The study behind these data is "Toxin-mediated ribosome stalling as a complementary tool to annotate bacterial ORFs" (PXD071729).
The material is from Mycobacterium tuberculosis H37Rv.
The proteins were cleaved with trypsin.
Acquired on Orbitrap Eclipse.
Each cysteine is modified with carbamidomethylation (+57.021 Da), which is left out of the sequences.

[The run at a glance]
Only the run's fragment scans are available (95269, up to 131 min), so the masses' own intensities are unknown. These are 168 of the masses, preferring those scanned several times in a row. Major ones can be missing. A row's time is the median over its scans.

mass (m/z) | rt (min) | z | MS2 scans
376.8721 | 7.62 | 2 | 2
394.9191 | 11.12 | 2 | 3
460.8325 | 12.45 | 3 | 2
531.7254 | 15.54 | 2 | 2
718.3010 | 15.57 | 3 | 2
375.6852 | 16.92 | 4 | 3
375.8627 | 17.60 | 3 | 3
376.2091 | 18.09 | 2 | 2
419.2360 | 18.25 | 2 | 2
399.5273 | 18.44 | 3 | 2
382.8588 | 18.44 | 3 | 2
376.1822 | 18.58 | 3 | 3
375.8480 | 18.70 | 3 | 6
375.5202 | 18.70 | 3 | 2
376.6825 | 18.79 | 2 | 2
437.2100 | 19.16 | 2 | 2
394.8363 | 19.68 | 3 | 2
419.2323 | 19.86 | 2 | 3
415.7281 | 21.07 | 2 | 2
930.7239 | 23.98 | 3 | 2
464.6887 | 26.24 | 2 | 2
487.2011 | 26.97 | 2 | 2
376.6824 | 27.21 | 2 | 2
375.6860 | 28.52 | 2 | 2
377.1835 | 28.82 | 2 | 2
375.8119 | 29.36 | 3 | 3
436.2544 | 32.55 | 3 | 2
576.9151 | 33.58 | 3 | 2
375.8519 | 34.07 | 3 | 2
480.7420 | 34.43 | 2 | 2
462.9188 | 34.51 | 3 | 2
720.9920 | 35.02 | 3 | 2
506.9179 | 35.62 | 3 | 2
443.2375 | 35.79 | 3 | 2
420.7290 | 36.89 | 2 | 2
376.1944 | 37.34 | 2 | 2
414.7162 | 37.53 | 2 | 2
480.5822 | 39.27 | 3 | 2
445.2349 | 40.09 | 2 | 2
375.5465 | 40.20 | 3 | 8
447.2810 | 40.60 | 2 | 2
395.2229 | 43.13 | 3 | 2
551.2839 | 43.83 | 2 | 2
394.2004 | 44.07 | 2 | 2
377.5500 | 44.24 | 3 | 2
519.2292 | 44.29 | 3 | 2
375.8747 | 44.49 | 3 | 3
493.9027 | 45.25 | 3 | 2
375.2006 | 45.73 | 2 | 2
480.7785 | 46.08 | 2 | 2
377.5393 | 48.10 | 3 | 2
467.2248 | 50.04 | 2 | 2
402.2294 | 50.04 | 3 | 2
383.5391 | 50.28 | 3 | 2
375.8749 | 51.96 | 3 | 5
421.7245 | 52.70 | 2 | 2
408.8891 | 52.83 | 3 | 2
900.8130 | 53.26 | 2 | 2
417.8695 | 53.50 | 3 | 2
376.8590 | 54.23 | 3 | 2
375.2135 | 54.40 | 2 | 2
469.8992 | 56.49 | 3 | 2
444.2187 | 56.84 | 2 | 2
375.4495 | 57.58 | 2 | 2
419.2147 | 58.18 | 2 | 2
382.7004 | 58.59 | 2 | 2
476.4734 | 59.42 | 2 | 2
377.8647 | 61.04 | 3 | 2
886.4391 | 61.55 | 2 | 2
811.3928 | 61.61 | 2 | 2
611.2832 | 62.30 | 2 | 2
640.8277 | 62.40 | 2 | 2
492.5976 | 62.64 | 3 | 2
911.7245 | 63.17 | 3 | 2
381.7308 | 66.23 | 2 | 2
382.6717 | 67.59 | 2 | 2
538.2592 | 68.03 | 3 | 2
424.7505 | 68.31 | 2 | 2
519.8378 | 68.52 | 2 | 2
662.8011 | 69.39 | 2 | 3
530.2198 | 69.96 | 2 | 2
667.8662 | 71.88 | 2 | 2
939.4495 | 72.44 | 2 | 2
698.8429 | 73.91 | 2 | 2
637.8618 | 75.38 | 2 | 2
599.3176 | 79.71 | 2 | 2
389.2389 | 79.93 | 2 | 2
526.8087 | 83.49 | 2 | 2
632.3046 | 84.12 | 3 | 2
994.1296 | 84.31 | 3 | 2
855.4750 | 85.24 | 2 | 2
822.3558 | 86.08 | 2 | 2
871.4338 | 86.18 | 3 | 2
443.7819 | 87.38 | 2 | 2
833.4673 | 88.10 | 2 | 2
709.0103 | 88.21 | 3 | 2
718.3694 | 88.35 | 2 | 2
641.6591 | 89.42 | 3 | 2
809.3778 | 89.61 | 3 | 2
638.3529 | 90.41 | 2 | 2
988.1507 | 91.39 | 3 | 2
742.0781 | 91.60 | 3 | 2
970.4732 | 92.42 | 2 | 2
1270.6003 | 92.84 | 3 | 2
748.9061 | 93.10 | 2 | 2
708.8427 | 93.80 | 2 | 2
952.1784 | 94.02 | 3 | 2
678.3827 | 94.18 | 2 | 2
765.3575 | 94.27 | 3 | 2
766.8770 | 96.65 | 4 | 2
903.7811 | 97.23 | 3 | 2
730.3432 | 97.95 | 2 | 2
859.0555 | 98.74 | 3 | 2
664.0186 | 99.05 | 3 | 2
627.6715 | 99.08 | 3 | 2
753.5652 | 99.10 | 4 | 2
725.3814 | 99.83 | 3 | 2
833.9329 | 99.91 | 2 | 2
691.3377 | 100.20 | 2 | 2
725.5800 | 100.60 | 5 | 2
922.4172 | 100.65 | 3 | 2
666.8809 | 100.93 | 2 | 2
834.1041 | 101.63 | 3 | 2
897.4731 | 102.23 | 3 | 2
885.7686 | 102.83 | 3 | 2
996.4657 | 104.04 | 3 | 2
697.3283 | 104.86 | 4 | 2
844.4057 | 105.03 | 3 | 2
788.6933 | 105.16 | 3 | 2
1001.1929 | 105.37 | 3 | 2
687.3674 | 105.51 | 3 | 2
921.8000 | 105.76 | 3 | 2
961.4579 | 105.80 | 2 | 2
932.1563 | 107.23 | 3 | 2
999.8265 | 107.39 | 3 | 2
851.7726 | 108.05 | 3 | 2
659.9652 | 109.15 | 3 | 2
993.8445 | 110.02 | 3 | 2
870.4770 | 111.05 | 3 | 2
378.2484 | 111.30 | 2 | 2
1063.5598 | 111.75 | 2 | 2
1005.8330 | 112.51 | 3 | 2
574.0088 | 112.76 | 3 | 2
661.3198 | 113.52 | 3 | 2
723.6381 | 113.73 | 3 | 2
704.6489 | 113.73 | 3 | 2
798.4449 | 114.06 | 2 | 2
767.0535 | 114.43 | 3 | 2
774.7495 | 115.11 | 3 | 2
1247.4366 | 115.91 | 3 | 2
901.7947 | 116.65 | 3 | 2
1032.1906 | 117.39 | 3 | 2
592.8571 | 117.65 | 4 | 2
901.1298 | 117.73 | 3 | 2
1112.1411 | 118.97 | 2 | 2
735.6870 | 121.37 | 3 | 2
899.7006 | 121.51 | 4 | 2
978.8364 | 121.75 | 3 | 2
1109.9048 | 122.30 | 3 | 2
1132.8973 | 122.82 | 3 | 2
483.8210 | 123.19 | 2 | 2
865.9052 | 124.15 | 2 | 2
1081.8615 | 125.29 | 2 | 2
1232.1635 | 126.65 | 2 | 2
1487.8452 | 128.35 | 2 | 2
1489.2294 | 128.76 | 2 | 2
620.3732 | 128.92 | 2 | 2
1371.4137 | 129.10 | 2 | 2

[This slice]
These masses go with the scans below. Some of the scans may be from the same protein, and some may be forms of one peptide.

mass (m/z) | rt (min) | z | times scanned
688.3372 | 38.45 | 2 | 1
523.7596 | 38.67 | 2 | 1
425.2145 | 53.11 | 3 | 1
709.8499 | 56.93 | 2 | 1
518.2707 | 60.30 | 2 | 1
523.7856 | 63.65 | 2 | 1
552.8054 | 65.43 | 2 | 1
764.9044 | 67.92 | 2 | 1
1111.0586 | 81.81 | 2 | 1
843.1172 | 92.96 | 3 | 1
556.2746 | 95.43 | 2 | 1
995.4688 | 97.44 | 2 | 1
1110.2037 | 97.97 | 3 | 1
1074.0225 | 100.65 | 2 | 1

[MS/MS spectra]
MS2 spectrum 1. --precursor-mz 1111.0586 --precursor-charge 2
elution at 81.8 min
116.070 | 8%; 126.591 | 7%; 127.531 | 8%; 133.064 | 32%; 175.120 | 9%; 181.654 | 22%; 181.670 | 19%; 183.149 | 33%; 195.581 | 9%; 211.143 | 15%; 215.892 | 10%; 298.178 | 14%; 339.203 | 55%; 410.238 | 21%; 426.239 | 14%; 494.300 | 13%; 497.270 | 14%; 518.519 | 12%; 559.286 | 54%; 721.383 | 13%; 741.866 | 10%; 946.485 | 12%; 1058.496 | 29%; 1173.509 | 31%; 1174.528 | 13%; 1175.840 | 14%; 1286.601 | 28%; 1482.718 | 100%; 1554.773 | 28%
Top hit: EISPIQAPVLDEQNQPTGER
Reliability: probable
Protein: Steroid 3-ketoacyl-CoA thiolase (fadA5, I6XHI4)
Fragment assignments:
* 1482.718 = y13
* 339.203 = int(PIQ)
* 559.286 = y5
* 1173.509 = y10
* 1058.496 = y9
* 1286.601 = y11
* 298.178 = int(ISP)
* 426.239 = int(SPIQ)
* 721.383 = b7-H2O
* 946.485 = y17++
* 741.866 = y13++
* 175.120 = y1

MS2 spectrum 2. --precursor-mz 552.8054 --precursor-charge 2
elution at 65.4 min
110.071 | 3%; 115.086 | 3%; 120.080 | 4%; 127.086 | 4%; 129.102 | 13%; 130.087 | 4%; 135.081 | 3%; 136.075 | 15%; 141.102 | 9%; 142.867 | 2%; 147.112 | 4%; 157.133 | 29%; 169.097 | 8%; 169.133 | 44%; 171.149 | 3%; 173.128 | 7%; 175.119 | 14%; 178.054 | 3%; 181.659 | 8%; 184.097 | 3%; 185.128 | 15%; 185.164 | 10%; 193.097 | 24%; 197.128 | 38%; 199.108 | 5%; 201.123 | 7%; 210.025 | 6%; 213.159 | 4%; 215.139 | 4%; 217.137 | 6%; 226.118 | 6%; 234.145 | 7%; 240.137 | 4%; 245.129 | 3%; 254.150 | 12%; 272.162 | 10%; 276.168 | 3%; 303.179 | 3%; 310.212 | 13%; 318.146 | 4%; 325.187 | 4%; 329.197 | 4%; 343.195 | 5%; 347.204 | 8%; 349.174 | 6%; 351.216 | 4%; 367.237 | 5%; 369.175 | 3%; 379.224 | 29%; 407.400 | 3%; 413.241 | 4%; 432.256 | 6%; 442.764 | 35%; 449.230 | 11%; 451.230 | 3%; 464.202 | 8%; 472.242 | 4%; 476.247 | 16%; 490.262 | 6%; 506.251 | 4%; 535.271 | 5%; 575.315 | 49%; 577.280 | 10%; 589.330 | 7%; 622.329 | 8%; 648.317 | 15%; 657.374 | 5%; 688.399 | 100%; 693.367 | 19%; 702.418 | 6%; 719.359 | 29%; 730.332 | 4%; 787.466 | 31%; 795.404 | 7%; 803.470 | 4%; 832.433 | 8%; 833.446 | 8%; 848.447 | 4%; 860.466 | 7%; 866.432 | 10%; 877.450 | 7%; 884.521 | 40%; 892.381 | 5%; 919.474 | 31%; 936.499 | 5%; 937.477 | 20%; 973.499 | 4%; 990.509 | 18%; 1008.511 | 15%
Top hit: GYPVIVEATR
Reliability: confident
Protein: Steroid 3-ketoacyl-CoA thiolase (fadA5, I6XHI4)
Fragment assignments:
* 688.399 = y6
* 575.315 = y5
* 884.521 = y8
* 442.764 = y8++
* 787.466 = y7
* 193.097 = a2
* 476.247 = y4
* 136.075 = immonium Y
* 175.119 = y1
* 310.212 = int(PVI)
* 347.204 = y3
* 329.197 = y3-H2O
* 318.146 = b3
* 413.241 = int(IVEA)
* 276.168 = y2

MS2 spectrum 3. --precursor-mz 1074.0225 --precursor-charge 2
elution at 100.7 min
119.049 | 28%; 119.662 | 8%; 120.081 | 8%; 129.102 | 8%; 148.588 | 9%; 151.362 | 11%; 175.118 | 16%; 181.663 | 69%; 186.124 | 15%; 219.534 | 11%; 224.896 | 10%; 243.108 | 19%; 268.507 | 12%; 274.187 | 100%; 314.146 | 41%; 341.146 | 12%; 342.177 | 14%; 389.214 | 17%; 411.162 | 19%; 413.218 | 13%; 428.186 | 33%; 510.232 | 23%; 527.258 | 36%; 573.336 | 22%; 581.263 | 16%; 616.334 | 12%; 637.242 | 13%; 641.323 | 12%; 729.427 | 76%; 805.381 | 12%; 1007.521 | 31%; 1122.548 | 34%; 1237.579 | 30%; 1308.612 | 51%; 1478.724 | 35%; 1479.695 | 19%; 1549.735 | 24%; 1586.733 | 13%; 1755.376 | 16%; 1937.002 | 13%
Top hit: NAQNVAAGLADDYDGVLADVR
Reliability: confident
Protein: Cytidylate kinase (cmk, P9WPA9)
Fragment assignments:
* 274.187 = y2
* 729.427 = y7
* 1308.612 = y12
* 314.146 = b3
* 527.258 = b5
* 1478.724 = y14
* 1122.548 = y10
* 428.186 = b4
* 1007.521 = y9
* 1237.579 = y11
* 1549.735 = y15
* 510.232 = b5-NH3
* 573.336 = y5
* 243.108 = int(QN)
* 411.162 = b4-NH3
* 389.214 = y3
* 175.118 = y1
* 581.263 = b6-NH3
* 342.177 = int(QNV)
* 413.218 = int(AQNV)

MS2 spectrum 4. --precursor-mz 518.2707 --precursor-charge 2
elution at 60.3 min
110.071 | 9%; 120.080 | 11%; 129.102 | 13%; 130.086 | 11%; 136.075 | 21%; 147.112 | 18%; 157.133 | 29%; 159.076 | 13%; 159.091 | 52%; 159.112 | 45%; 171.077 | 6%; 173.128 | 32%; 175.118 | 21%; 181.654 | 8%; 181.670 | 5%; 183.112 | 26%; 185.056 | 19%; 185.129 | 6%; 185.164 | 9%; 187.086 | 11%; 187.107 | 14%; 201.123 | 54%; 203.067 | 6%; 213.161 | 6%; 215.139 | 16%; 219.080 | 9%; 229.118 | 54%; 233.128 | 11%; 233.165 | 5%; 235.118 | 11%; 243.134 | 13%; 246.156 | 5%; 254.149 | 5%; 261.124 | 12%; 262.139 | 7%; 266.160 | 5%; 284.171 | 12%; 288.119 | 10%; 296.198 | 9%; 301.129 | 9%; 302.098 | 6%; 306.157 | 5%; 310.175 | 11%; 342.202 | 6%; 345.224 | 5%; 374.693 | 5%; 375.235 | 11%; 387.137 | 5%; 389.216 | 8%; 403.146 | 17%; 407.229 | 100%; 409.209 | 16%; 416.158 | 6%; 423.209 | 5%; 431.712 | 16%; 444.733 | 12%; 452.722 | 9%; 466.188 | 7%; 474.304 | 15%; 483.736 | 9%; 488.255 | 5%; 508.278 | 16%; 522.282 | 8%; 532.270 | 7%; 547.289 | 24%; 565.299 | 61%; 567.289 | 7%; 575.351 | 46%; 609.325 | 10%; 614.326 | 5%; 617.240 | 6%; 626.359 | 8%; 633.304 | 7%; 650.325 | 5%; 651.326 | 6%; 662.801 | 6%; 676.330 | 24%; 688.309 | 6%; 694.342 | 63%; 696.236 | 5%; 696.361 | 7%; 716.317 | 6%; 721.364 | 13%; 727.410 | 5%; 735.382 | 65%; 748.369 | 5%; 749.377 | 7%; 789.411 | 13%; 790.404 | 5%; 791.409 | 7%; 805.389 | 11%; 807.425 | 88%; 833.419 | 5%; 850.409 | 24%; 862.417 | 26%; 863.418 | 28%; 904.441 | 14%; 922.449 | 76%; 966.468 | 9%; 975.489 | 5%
Top hit: LDLEGTPYK
Reliability: confident
Protein: Iron-dependent extradiol dioxygenase (hsaC, P9WNW7)
Fragment assignments:
* 407.229 = y3
* 807.425 = y7
* 922.449 = y8
* 694.342 = y6
* 565.299 = y5
* 229.118 = b2
* 201.123 = a2
* 547.289 = y5-H2O
* 676.330 = y6-H2O
* 136.075 = immonium Y
* 147.112 = y1
* 508.278 = y4
* 215.139 = int(LE-CO)
* 904.441 = y8-H2O
* 129.102 = y1-H2O
* 159.076 = int(GT)
* 789.411 = y7-H2O
* 243.134 = int(LE)
* 261.124 = int(PY)
* 310.175 = y2
* 233.128 = int(PY-CO)
* 130.086 = y1-NH3
* 288.119 = int(EGT)
* 452.722 = y8-H2O++
* 389.216 = y3-H2O
* 342.202 = b3
* 790.404 = y7-NH3
Looks chimeric with: GGWCTVTVR, charge 2, m/z 518.26; its peaks: y1 175.118, b3 301.129, y3 375.235, y4 474.304, y5 575.351, y6 735.382

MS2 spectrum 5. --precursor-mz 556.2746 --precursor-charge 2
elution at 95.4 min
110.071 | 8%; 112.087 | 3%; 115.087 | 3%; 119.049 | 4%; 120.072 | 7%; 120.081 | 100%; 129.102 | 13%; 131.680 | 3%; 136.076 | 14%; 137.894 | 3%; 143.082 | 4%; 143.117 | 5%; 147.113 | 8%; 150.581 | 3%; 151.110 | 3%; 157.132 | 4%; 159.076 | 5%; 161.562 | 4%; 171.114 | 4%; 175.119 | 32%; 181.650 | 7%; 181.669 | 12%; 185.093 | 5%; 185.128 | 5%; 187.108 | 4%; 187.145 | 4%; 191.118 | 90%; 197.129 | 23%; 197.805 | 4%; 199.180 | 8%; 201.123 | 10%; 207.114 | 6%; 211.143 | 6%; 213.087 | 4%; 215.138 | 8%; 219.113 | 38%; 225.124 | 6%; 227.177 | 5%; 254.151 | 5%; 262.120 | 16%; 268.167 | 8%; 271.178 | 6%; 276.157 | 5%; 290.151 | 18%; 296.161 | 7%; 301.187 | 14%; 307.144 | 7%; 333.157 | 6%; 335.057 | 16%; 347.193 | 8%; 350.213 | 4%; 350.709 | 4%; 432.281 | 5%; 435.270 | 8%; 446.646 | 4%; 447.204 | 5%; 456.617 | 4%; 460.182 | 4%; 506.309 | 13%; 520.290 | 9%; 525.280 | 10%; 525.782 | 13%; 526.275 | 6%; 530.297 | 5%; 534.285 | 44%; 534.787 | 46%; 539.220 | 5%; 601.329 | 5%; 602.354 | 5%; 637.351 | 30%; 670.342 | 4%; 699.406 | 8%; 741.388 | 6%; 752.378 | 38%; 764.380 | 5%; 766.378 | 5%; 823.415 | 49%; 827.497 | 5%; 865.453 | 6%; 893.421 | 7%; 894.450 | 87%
Top hit: FAEYLTDPR
Reliability: probable
Protein: Uncharacterized N-acetyltransferase Rv2669 (Rv2669, P9WQG5)
Fragment assignments:
* 120.081 = immonium F
* 191.118 = a2
* 219.113 = b2
* 175.119 = y1
* 136.076 = immonium Y
* 893.421 = y7
* 764.380 = y6
* 601.329 = y5
* 112.087 = immonium R-NH3
Looks chimeric with: AFAADMAFLR, charge 2, m/z 556.78; its peaks: b3 290.151, y3 435.270, y4 506.309, y5 637.351, y6 752.378, y7 823.415, y8 894.450

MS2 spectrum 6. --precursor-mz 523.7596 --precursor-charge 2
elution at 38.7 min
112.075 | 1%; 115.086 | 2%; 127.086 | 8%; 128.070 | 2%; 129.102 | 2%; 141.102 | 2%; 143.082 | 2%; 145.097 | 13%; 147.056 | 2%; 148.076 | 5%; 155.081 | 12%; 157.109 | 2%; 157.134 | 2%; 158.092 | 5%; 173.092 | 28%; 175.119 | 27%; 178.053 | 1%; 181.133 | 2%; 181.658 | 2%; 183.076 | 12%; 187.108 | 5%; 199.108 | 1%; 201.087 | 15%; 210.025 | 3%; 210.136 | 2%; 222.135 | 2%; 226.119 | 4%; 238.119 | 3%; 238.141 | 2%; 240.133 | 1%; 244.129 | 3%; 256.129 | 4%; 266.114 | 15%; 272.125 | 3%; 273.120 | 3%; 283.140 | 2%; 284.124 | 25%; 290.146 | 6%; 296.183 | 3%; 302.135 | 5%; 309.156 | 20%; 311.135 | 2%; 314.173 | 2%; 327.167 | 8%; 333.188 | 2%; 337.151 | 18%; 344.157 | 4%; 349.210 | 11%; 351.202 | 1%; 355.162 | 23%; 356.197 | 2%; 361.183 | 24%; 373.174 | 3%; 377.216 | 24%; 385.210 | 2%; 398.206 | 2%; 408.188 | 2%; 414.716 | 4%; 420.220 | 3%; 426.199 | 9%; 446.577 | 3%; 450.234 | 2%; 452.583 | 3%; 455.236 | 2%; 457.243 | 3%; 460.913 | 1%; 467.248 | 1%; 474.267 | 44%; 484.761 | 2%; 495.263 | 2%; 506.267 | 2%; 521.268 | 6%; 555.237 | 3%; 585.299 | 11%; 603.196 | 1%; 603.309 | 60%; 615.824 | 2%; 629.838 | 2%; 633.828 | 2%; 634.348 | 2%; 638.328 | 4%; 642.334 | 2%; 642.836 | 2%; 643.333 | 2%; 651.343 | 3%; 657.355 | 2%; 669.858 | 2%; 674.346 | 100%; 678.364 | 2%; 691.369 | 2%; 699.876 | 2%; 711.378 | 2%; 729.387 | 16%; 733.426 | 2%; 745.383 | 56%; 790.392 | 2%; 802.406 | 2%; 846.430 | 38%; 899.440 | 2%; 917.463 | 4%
Top hit: EATAAELADR
Reliability: confident
Protein: Iron-dependent extradiol dioxygenase (hsaC, P9WNW7)
Fragment assignments:
* 674.346 = y6
* 603.309 = y5
* 745.383 = y7
* 474.267 = y4
* 846.430 = y8
* 173.092 = a2
* 175.119 = y1
* 284.124 = b3-H2O
* 361.183 = y3
* 355.162 = b4-H2O
* 201.087 = b2
* 183.076 = b2-H2O
* 585.299 = y5-H2O
* 426.199 = b5-H2O
* 290.146 = y2
* 158.092 = y1-NH3
* 302.135 = b3
* 414.716 = y8-H2O++
* 226.119 = int(ATA-H2O)
* 917.463 = y9
* 344.157 = y3-NH3
* 273.120 = y2-NH3
* 373.174 = b4
* 272.125 = int(AAE)
* 457.243 = y4-NH3
* 244.129 = int(ATA)
* 555.237 = b6-H2O
* 143.082 = int(AA)
* 115.086 = int(AA-CO)
* 314.173 = int(AEL)
* 385.210 = int(AAEL)
* 450.234 = y9-H2O++
* 157.109 = y1-H2O

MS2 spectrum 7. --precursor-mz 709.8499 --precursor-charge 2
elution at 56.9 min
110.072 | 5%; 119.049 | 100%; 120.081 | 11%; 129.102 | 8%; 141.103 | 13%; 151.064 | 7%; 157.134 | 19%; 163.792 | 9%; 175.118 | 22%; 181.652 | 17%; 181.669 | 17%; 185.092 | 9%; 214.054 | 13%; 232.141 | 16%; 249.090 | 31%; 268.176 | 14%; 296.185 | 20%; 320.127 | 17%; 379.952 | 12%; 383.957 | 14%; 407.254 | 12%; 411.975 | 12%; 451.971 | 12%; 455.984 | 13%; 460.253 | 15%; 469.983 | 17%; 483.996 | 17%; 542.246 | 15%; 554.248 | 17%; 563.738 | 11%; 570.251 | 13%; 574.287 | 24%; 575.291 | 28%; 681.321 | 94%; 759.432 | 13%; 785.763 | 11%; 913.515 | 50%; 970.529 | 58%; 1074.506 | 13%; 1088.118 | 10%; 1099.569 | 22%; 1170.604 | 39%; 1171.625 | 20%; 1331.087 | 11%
Top hit: TM(ox)AEGPGSIVVEGR
Reliability: confident
Protein: Cytidylate kinase (cmk, P9WPA9)
Fragment assignments:
* 970.529 = y10
* 913.515 = y9
* 1170.604 = y12
* 249.090 = b2
* 175.118 = y1
* 1099.569 = y11
* 320.127 = b3
* 232.141 = y2
* 460.253 = y4
* 759.432 = y7
* 185.092 = b2-CH4SO

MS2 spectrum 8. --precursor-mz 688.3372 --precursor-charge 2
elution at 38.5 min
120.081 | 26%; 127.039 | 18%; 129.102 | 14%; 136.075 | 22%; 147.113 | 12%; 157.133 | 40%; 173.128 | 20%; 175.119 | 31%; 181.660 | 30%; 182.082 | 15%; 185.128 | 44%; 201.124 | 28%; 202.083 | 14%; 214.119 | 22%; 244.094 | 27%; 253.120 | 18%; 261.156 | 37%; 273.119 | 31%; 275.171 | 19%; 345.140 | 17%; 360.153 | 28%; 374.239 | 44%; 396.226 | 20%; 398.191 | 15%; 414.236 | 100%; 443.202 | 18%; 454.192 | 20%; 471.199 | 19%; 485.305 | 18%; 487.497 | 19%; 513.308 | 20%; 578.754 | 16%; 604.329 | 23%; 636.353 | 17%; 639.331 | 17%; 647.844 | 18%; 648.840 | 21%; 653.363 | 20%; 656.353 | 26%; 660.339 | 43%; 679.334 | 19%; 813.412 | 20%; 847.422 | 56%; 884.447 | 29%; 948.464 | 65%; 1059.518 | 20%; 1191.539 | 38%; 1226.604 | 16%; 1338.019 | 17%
Top hit: LADQTDQTELGGK
Reliability: confident
Protein: Uncharacterized protein Rv1702cMb1728c (Rv1702c, P9WLT3)
Fragment assignments:
* 948.464 = y9
* 847.422 = y8
* 185.128 = b2
* 374.239 = y4
* 157.133 = a2
* 1191.539 = y11
* 261.156 = y3
* 604.329 = y6
* 679.334 = prec-H2O++
* 345.140 = int(DQT)
* 129.102 = y1-H2O
* 147.113 = y1

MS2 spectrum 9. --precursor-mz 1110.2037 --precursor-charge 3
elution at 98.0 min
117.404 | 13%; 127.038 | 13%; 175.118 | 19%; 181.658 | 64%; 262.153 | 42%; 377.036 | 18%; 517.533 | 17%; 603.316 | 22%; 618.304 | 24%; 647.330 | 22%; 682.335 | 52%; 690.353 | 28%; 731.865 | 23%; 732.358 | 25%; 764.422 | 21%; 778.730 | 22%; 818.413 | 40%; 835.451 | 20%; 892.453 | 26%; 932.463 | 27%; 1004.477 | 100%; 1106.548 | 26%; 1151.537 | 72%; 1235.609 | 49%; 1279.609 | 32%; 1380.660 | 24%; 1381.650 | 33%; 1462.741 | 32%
Top hit: AGIQSGLHAGDVEQVIGGCVTQFGEQSNNISR
Reliability: probable
Protein: Steroid 3-ketoacyl-CoA thiolase (fadA5, I6XHI4)
Fragment assignments:
* 1004.477 = y9
* 1151.537 = y10
* 682.335 = b14++
* 1235.609 = b13
* 262.153 = y2
* 818.413 = y7
* 1279.609 = y11
* 1462.741 = b15
* 690.353 = y6
* 1106.548 = b12
* 892.453 = b10
* 1380.660 = y12
* 618.304 = b13++
* 731.865 = b15++
* 603.316 = y5
* 835.451 = b9
* 175.118 = y1

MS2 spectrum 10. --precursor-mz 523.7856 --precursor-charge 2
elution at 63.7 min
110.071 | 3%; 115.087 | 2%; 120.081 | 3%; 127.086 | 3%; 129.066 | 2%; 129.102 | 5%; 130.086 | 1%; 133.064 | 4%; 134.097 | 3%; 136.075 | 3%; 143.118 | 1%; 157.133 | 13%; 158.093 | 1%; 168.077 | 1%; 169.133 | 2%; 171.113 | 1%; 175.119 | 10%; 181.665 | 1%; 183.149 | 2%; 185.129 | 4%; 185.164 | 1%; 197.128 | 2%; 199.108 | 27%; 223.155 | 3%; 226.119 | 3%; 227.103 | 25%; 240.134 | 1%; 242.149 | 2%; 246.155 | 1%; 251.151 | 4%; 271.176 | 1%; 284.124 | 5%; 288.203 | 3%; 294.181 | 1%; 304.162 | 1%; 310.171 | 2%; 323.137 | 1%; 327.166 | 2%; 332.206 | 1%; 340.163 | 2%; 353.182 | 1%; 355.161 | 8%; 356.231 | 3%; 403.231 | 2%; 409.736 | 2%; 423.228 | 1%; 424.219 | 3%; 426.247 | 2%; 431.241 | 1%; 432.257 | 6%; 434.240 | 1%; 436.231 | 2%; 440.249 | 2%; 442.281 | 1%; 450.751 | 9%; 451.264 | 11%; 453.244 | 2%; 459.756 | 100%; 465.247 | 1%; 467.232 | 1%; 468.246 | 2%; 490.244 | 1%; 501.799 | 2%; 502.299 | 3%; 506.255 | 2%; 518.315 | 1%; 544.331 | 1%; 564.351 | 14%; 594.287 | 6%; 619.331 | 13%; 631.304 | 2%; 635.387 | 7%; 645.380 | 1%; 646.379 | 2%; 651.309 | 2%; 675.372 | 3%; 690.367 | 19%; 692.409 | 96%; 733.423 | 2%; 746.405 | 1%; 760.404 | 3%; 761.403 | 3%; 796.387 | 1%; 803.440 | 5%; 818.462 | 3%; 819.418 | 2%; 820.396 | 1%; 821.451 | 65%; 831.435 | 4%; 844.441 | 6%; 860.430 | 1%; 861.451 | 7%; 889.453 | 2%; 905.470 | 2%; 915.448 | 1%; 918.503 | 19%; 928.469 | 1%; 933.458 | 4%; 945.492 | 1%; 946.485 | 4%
Top hit: GAPEGALYLR
Reliability: confident
Protein: Iron-dependent extradiol dioxygenase (hsaC, P9WNW7)
Fragment assignments:
* 459.756 = y8++
* 692.409 = y6
* 821.451 = y7
* 199.108 = int(PE-CO)
* 227.103 = int(PE)
* 918.503 = y8
* 564.351 = y4
* 157.133 = int(AL-CO)
* 451.264 = y3
* 175.119 = y1
* 450.751 = y8-H2O++
* 355.161 = b4
* 635.387 = y5
* 284.124 = int(PEG)
* 803.440 = y7-H2O
* 185.129 = int(AL)
* 226.119 = b3
* 288.203 = y2
* 136.075 = immonium Y
* 129.066 = b2
* 327.166 = a4
* 631.304 = int(PEGALY)
* 468.246 = int(PEGAL)
* 242.149 = int(GAL)
* 434.240 = y3-NH3
* 271.176 = y2-NH3
* 158.093 = y1-NH3

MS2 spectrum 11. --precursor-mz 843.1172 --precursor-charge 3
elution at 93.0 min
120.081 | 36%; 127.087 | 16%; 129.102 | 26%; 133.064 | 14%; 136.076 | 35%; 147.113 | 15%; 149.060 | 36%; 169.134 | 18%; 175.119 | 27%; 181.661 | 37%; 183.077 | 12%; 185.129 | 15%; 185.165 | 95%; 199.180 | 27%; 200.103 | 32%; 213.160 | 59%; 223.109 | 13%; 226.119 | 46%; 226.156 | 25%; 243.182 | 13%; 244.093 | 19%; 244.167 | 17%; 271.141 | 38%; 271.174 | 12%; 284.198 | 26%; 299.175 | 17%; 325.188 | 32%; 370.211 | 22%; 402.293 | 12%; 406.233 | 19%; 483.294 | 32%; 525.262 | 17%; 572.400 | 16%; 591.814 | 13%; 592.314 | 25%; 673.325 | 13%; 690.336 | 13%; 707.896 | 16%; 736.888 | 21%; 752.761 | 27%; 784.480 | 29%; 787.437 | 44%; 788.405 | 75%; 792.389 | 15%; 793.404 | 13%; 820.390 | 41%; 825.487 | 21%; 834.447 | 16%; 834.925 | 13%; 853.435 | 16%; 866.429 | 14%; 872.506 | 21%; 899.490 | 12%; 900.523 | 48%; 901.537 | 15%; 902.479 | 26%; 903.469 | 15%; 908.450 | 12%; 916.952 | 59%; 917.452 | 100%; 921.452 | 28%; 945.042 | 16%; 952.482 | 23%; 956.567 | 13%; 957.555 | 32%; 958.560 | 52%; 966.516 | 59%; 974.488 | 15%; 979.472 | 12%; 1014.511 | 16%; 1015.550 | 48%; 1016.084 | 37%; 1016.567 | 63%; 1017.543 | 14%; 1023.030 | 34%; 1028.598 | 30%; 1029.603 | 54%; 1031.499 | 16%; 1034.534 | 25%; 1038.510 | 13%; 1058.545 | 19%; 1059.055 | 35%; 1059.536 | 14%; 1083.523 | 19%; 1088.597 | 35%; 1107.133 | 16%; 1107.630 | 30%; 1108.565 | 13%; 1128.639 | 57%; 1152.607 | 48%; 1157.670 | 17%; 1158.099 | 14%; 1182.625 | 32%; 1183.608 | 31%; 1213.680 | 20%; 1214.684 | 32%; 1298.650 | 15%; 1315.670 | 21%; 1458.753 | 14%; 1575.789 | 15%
Top hit: IVAQALVGAEPYYHLDGPVQSTAK
Reliability: probable
Protein: Steroid 3-ketoacyl-CoA thiolase (fadA5, I6XHI4)
Fragment assignments:
* 917.452 = y17++ isotope
* 185.165 = a2
* 788.405 = y14++
* 916.952 = y17++
* 213.160 = b2
* 1015.550 = y10
* 1152.607 = y11
* 787.437 = y8
* 271.141 = int(AQA)
* 1059.055 = y20++ isotope
* 136.076 = immonium Y
* 1023.030 = y19++
* 325.188 = int(PVQ)
* 483.294 = b5
* 284.198 = b3
* 129.102 = y1-H2O
* 370.211 = int(VAQA)
* 1315.670 = y12
* 1058.545 = y20++
* 406.233 = y4
* 299.175 = int(VAQ)
* 1014.511 = y19-NH3++
* 1575.789 = y14
* 1298.650 = y12-NH3
* 147.113 = y1
* 1158.099 = y22++
* 908.450 = y17-NH3++

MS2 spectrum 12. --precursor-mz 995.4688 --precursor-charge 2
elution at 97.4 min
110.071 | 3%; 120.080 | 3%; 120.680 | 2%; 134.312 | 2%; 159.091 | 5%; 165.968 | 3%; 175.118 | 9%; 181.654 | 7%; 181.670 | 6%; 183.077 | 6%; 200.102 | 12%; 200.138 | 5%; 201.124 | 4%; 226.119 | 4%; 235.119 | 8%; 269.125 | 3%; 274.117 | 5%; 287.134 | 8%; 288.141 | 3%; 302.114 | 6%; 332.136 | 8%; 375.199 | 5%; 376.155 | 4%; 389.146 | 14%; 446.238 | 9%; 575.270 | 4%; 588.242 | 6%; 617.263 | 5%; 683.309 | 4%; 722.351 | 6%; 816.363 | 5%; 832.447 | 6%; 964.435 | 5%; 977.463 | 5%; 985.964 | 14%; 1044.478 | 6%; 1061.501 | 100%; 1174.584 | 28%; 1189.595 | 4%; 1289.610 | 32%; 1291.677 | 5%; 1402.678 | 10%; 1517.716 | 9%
Top hit: AQSWDIDLPNQFEAAER
Reliability: confident
Protein: Steroid 3-ketoacyl-CoA thiolase (fadA5, I6XHI4)
Fragment assignments:
* 1061.501 = y9
* 1289.610 = y11
* 1174.584 = y10
* 389.146 = int(SWD)
* 200.102 = b2
* 1402.678 = y12
* 175.118 = y1
* 446.238 = y4
* 1517.716 = y13
* 287.134 = b3
* 302.114 = int(WD)
* 722.351 = y6
* 588.242 = b5
* 1044.478 = y9-NH3
* 183.077 = b2-NH3
* 964.435 = y8
* 816.363 = b7
* 274.117 = int(SW)
* 159.091 = immonium W
* 375.199 = y3
* 575.270 = y5
* 683.309 = b6-H2O
* 269.125 = b3-H2O
* 120.080 = immonium F

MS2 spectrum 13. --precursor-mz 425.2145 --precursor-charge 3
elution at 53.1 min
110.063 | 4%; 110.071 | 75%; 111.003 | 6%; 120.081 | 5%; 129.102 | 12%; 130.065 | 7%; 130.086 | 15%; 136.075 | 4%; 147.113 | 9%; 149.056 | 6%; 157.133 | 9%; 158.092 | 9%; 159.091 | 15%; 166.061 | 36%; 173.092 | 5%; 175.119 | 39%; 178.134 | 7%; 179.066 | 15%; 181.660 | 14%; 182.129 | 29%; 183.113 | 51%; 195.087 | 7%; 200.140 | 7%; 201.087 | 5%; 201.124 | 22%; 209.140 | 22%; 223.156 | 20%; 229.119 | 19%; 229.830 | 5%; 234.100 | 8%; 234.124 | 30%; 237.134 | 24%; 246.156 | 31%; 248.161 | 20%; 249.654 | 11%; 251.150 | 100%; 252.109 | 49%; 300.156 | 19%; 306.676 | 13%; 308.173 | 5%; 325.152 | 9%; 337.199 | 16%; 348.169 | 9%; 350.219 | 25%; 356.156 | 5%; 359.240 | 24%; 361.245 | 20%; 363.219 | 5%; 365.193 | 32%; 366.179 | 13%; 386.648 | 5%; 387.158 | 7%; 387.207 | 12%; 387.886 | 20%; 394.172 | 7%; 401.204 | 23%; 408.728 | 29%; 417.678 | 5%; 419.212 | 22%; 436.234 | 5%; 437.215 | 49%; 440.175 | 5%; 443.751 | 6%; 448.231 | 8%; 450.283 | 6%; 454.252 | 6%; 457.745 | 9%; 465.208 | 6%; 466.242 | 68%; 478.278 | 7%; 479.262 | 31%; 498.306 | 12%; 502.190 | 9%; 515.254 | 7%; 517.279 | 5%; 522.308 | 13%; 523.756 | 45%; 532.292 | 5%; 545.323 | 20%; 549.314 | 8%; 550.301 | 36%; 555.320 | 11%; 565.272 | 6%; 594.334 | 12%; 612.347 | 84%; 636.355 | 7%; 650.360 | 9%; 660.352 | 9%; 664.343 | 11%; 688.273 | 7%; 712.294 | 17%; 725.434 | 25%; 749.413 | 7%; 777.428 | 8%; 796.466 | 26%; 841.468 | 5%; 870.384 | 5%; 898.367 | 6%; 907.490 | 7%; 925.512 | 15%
Top hit: QVDDRDWIAR
Reliability: confident
Protein: Iron-dependent extradiol dioxygenase (hsaC, P9WNW7)
Fragment assignments:
* 466.242 = y7++
* 523.756 = y8++
* 175.119 = y1
* 246.156 = y2
* 408.728 = y6++
* 359.240 = y3
* 419.212 = prec-H2O+++
* 545.323 = y4
* 712.294 = b6-NH3
* 159.091 = immonium W
* 158.092 = y1-NH3
* 325.152 = b3-H2O
* 502.190 = int(DDRD)
* 660.352 = y5
* 200.140 = a2
* 898.367 = b7-NH3
* 440.175 = b4-H2O
* 356.156 = b6-H2O++
Looks chimeric with: IHVEALGGHLTK, charge 3, m/z 425.58; its peaks: y1 147.113, y2 248.161, b2 251.150, b3 350.219, y3 361.245, b4 479.262, y4 498.306, b5 550.301, y6 612.347, y7 725.434, b8 777.428, y8 796.466, y9 925.512

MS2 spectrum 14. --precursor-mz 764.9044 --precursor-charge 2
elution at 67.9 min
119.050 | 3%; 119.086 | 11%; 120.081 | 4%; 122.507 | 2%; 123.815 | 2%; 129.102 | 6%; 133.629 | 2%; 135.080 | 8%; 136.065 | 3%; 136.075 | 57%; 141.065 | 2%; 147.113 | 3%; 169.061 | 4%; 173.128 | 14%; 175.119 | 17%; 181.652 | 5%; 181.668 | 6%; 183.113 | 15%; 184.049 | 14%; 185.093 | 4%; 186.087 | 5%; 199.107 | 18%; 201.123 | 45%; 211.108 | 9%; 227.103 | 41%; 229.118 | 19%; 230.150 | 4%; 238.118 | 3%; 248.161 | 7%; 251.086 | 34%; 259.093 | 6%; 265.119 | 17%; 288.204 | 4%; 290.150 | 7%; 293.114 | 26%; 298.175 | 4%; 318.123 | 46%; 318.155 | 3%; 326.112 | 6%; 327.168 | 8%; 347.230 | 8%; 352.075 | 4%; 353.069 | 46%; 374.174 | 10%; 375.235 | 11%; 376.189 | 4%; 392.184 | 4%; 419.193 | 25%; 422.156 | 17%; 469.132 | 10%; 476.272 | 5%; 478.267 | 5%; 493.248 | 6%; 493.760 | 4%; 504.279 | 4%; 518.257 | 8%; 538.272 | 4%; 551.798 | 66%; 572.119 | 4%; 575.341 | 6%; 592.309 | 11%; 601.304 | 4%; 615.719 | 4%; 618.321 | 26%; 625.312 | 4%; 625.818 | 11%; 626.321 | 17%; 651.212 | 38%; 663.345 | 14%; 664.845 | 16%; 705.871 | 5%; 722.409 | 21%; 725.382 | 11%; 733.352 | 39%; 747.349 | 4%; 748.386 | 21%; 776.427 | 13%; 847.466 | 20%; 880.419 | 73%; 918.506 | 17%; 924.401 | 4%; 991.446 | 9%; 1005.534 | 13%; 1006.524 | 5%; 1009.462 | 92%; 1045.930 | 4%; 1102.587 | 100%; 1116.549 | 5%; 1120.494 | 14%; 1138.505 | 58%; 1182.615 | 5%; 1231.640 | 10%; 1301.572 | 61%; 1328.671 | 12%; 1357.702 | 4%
Top hit: SLPEPSAALANTTTR
Reliability: confident
Protein: Probable aminotransferase Rv3329 (Rv3329, O53379)
Fragment assignments:
* 1102.587 = y11
* 551.798 = y11++
* 201.123 = b2
* 847.466 = y8
* 918.506 = y9
* 175.119 = y1
* 664.845 = y13++
* 183.113 = b2-H2O
* 173.128 = a2
* 663.345 = y6
* 776.427 = y7
* 1005.534 = y10
* 1328.671 = y13
* 592.309 = y5
* 1231.640 = y12
* 327.168 = int(PSAA)
* 478.267 = y4
* 298.175 = b3
Looks chimeric with: EVYEEFDNESLR, charge 2, m/z 765.34; its peaks: b2 229.118, y2 288.204, y3 375.235, b3 392.184, y4 504.279, y5 618.321, y6 733.352, y7 880.419, y8 1009.462, y9 1138.505, y10 1301.572

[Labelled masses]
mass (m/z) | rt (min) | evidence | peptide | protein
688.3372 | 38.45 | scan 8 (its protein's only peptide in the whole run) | LADQTDQTELGGK | Rv1702c (rests on one peptide)
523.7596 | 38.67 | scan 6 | EATAAELADR | hsaC
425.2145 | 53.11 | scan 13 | QVDDRDWIAR | hsaC
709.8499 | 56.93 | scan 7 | TM(ox)AEGPGSIVVEGR | cmk
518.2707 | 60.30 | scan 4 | LDLEGTPYK | hsaC
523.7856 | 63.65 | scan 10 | GAPEGALYLR | hsaC
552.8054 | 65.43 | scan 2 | GYPVIVEATR | fadA5
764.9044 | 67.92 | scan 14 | SLPEPSAALANTTTR | Rv3329
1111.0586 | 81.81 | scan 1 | EISPIQAPVLDEQNQPTGER | fadA5
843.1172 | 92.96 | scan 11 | IVAQALVGAEPYYHLDGPVQSTAK | fadA5
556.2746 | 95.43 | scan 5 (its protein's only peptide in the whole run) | FAEYLTDPR | Rv2669 (rests on one peptide)
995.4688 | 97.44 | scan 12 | AQSWDIDLPNQFEAAER | fadA5
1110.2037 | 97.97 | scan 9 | AGIQSGLHAGDVEQVIGGCVTQFGEQSNNISR | fadA5
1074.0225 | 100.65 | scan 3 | NAQNVAAGLADDYDGVLADVR | cmk

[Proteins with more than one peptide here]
- Scans 1, 2, 9, 11 and 12: 5 peptides of Steroid 3-ketoacyl-CoA thiolase (fadA5, I6XHI4). These scans cover residues 2-11, 41-72, 141-157, 192-211 and 274-297 of its 391 residues.
- Scans 3 and 7: 2 peptides of Cytidylate kinase (cmk, P9WPA9). These scans cover residues 120-133 and 161-181 of its 230 residues.
- Scans 4, 6, 10 and 13: 4 peptides of Iron-dependent extradiol dioxygenase (hsaC, P9WNW7). These scans cover residues 34-43, 81-99 and 273-282 of its 300 residues.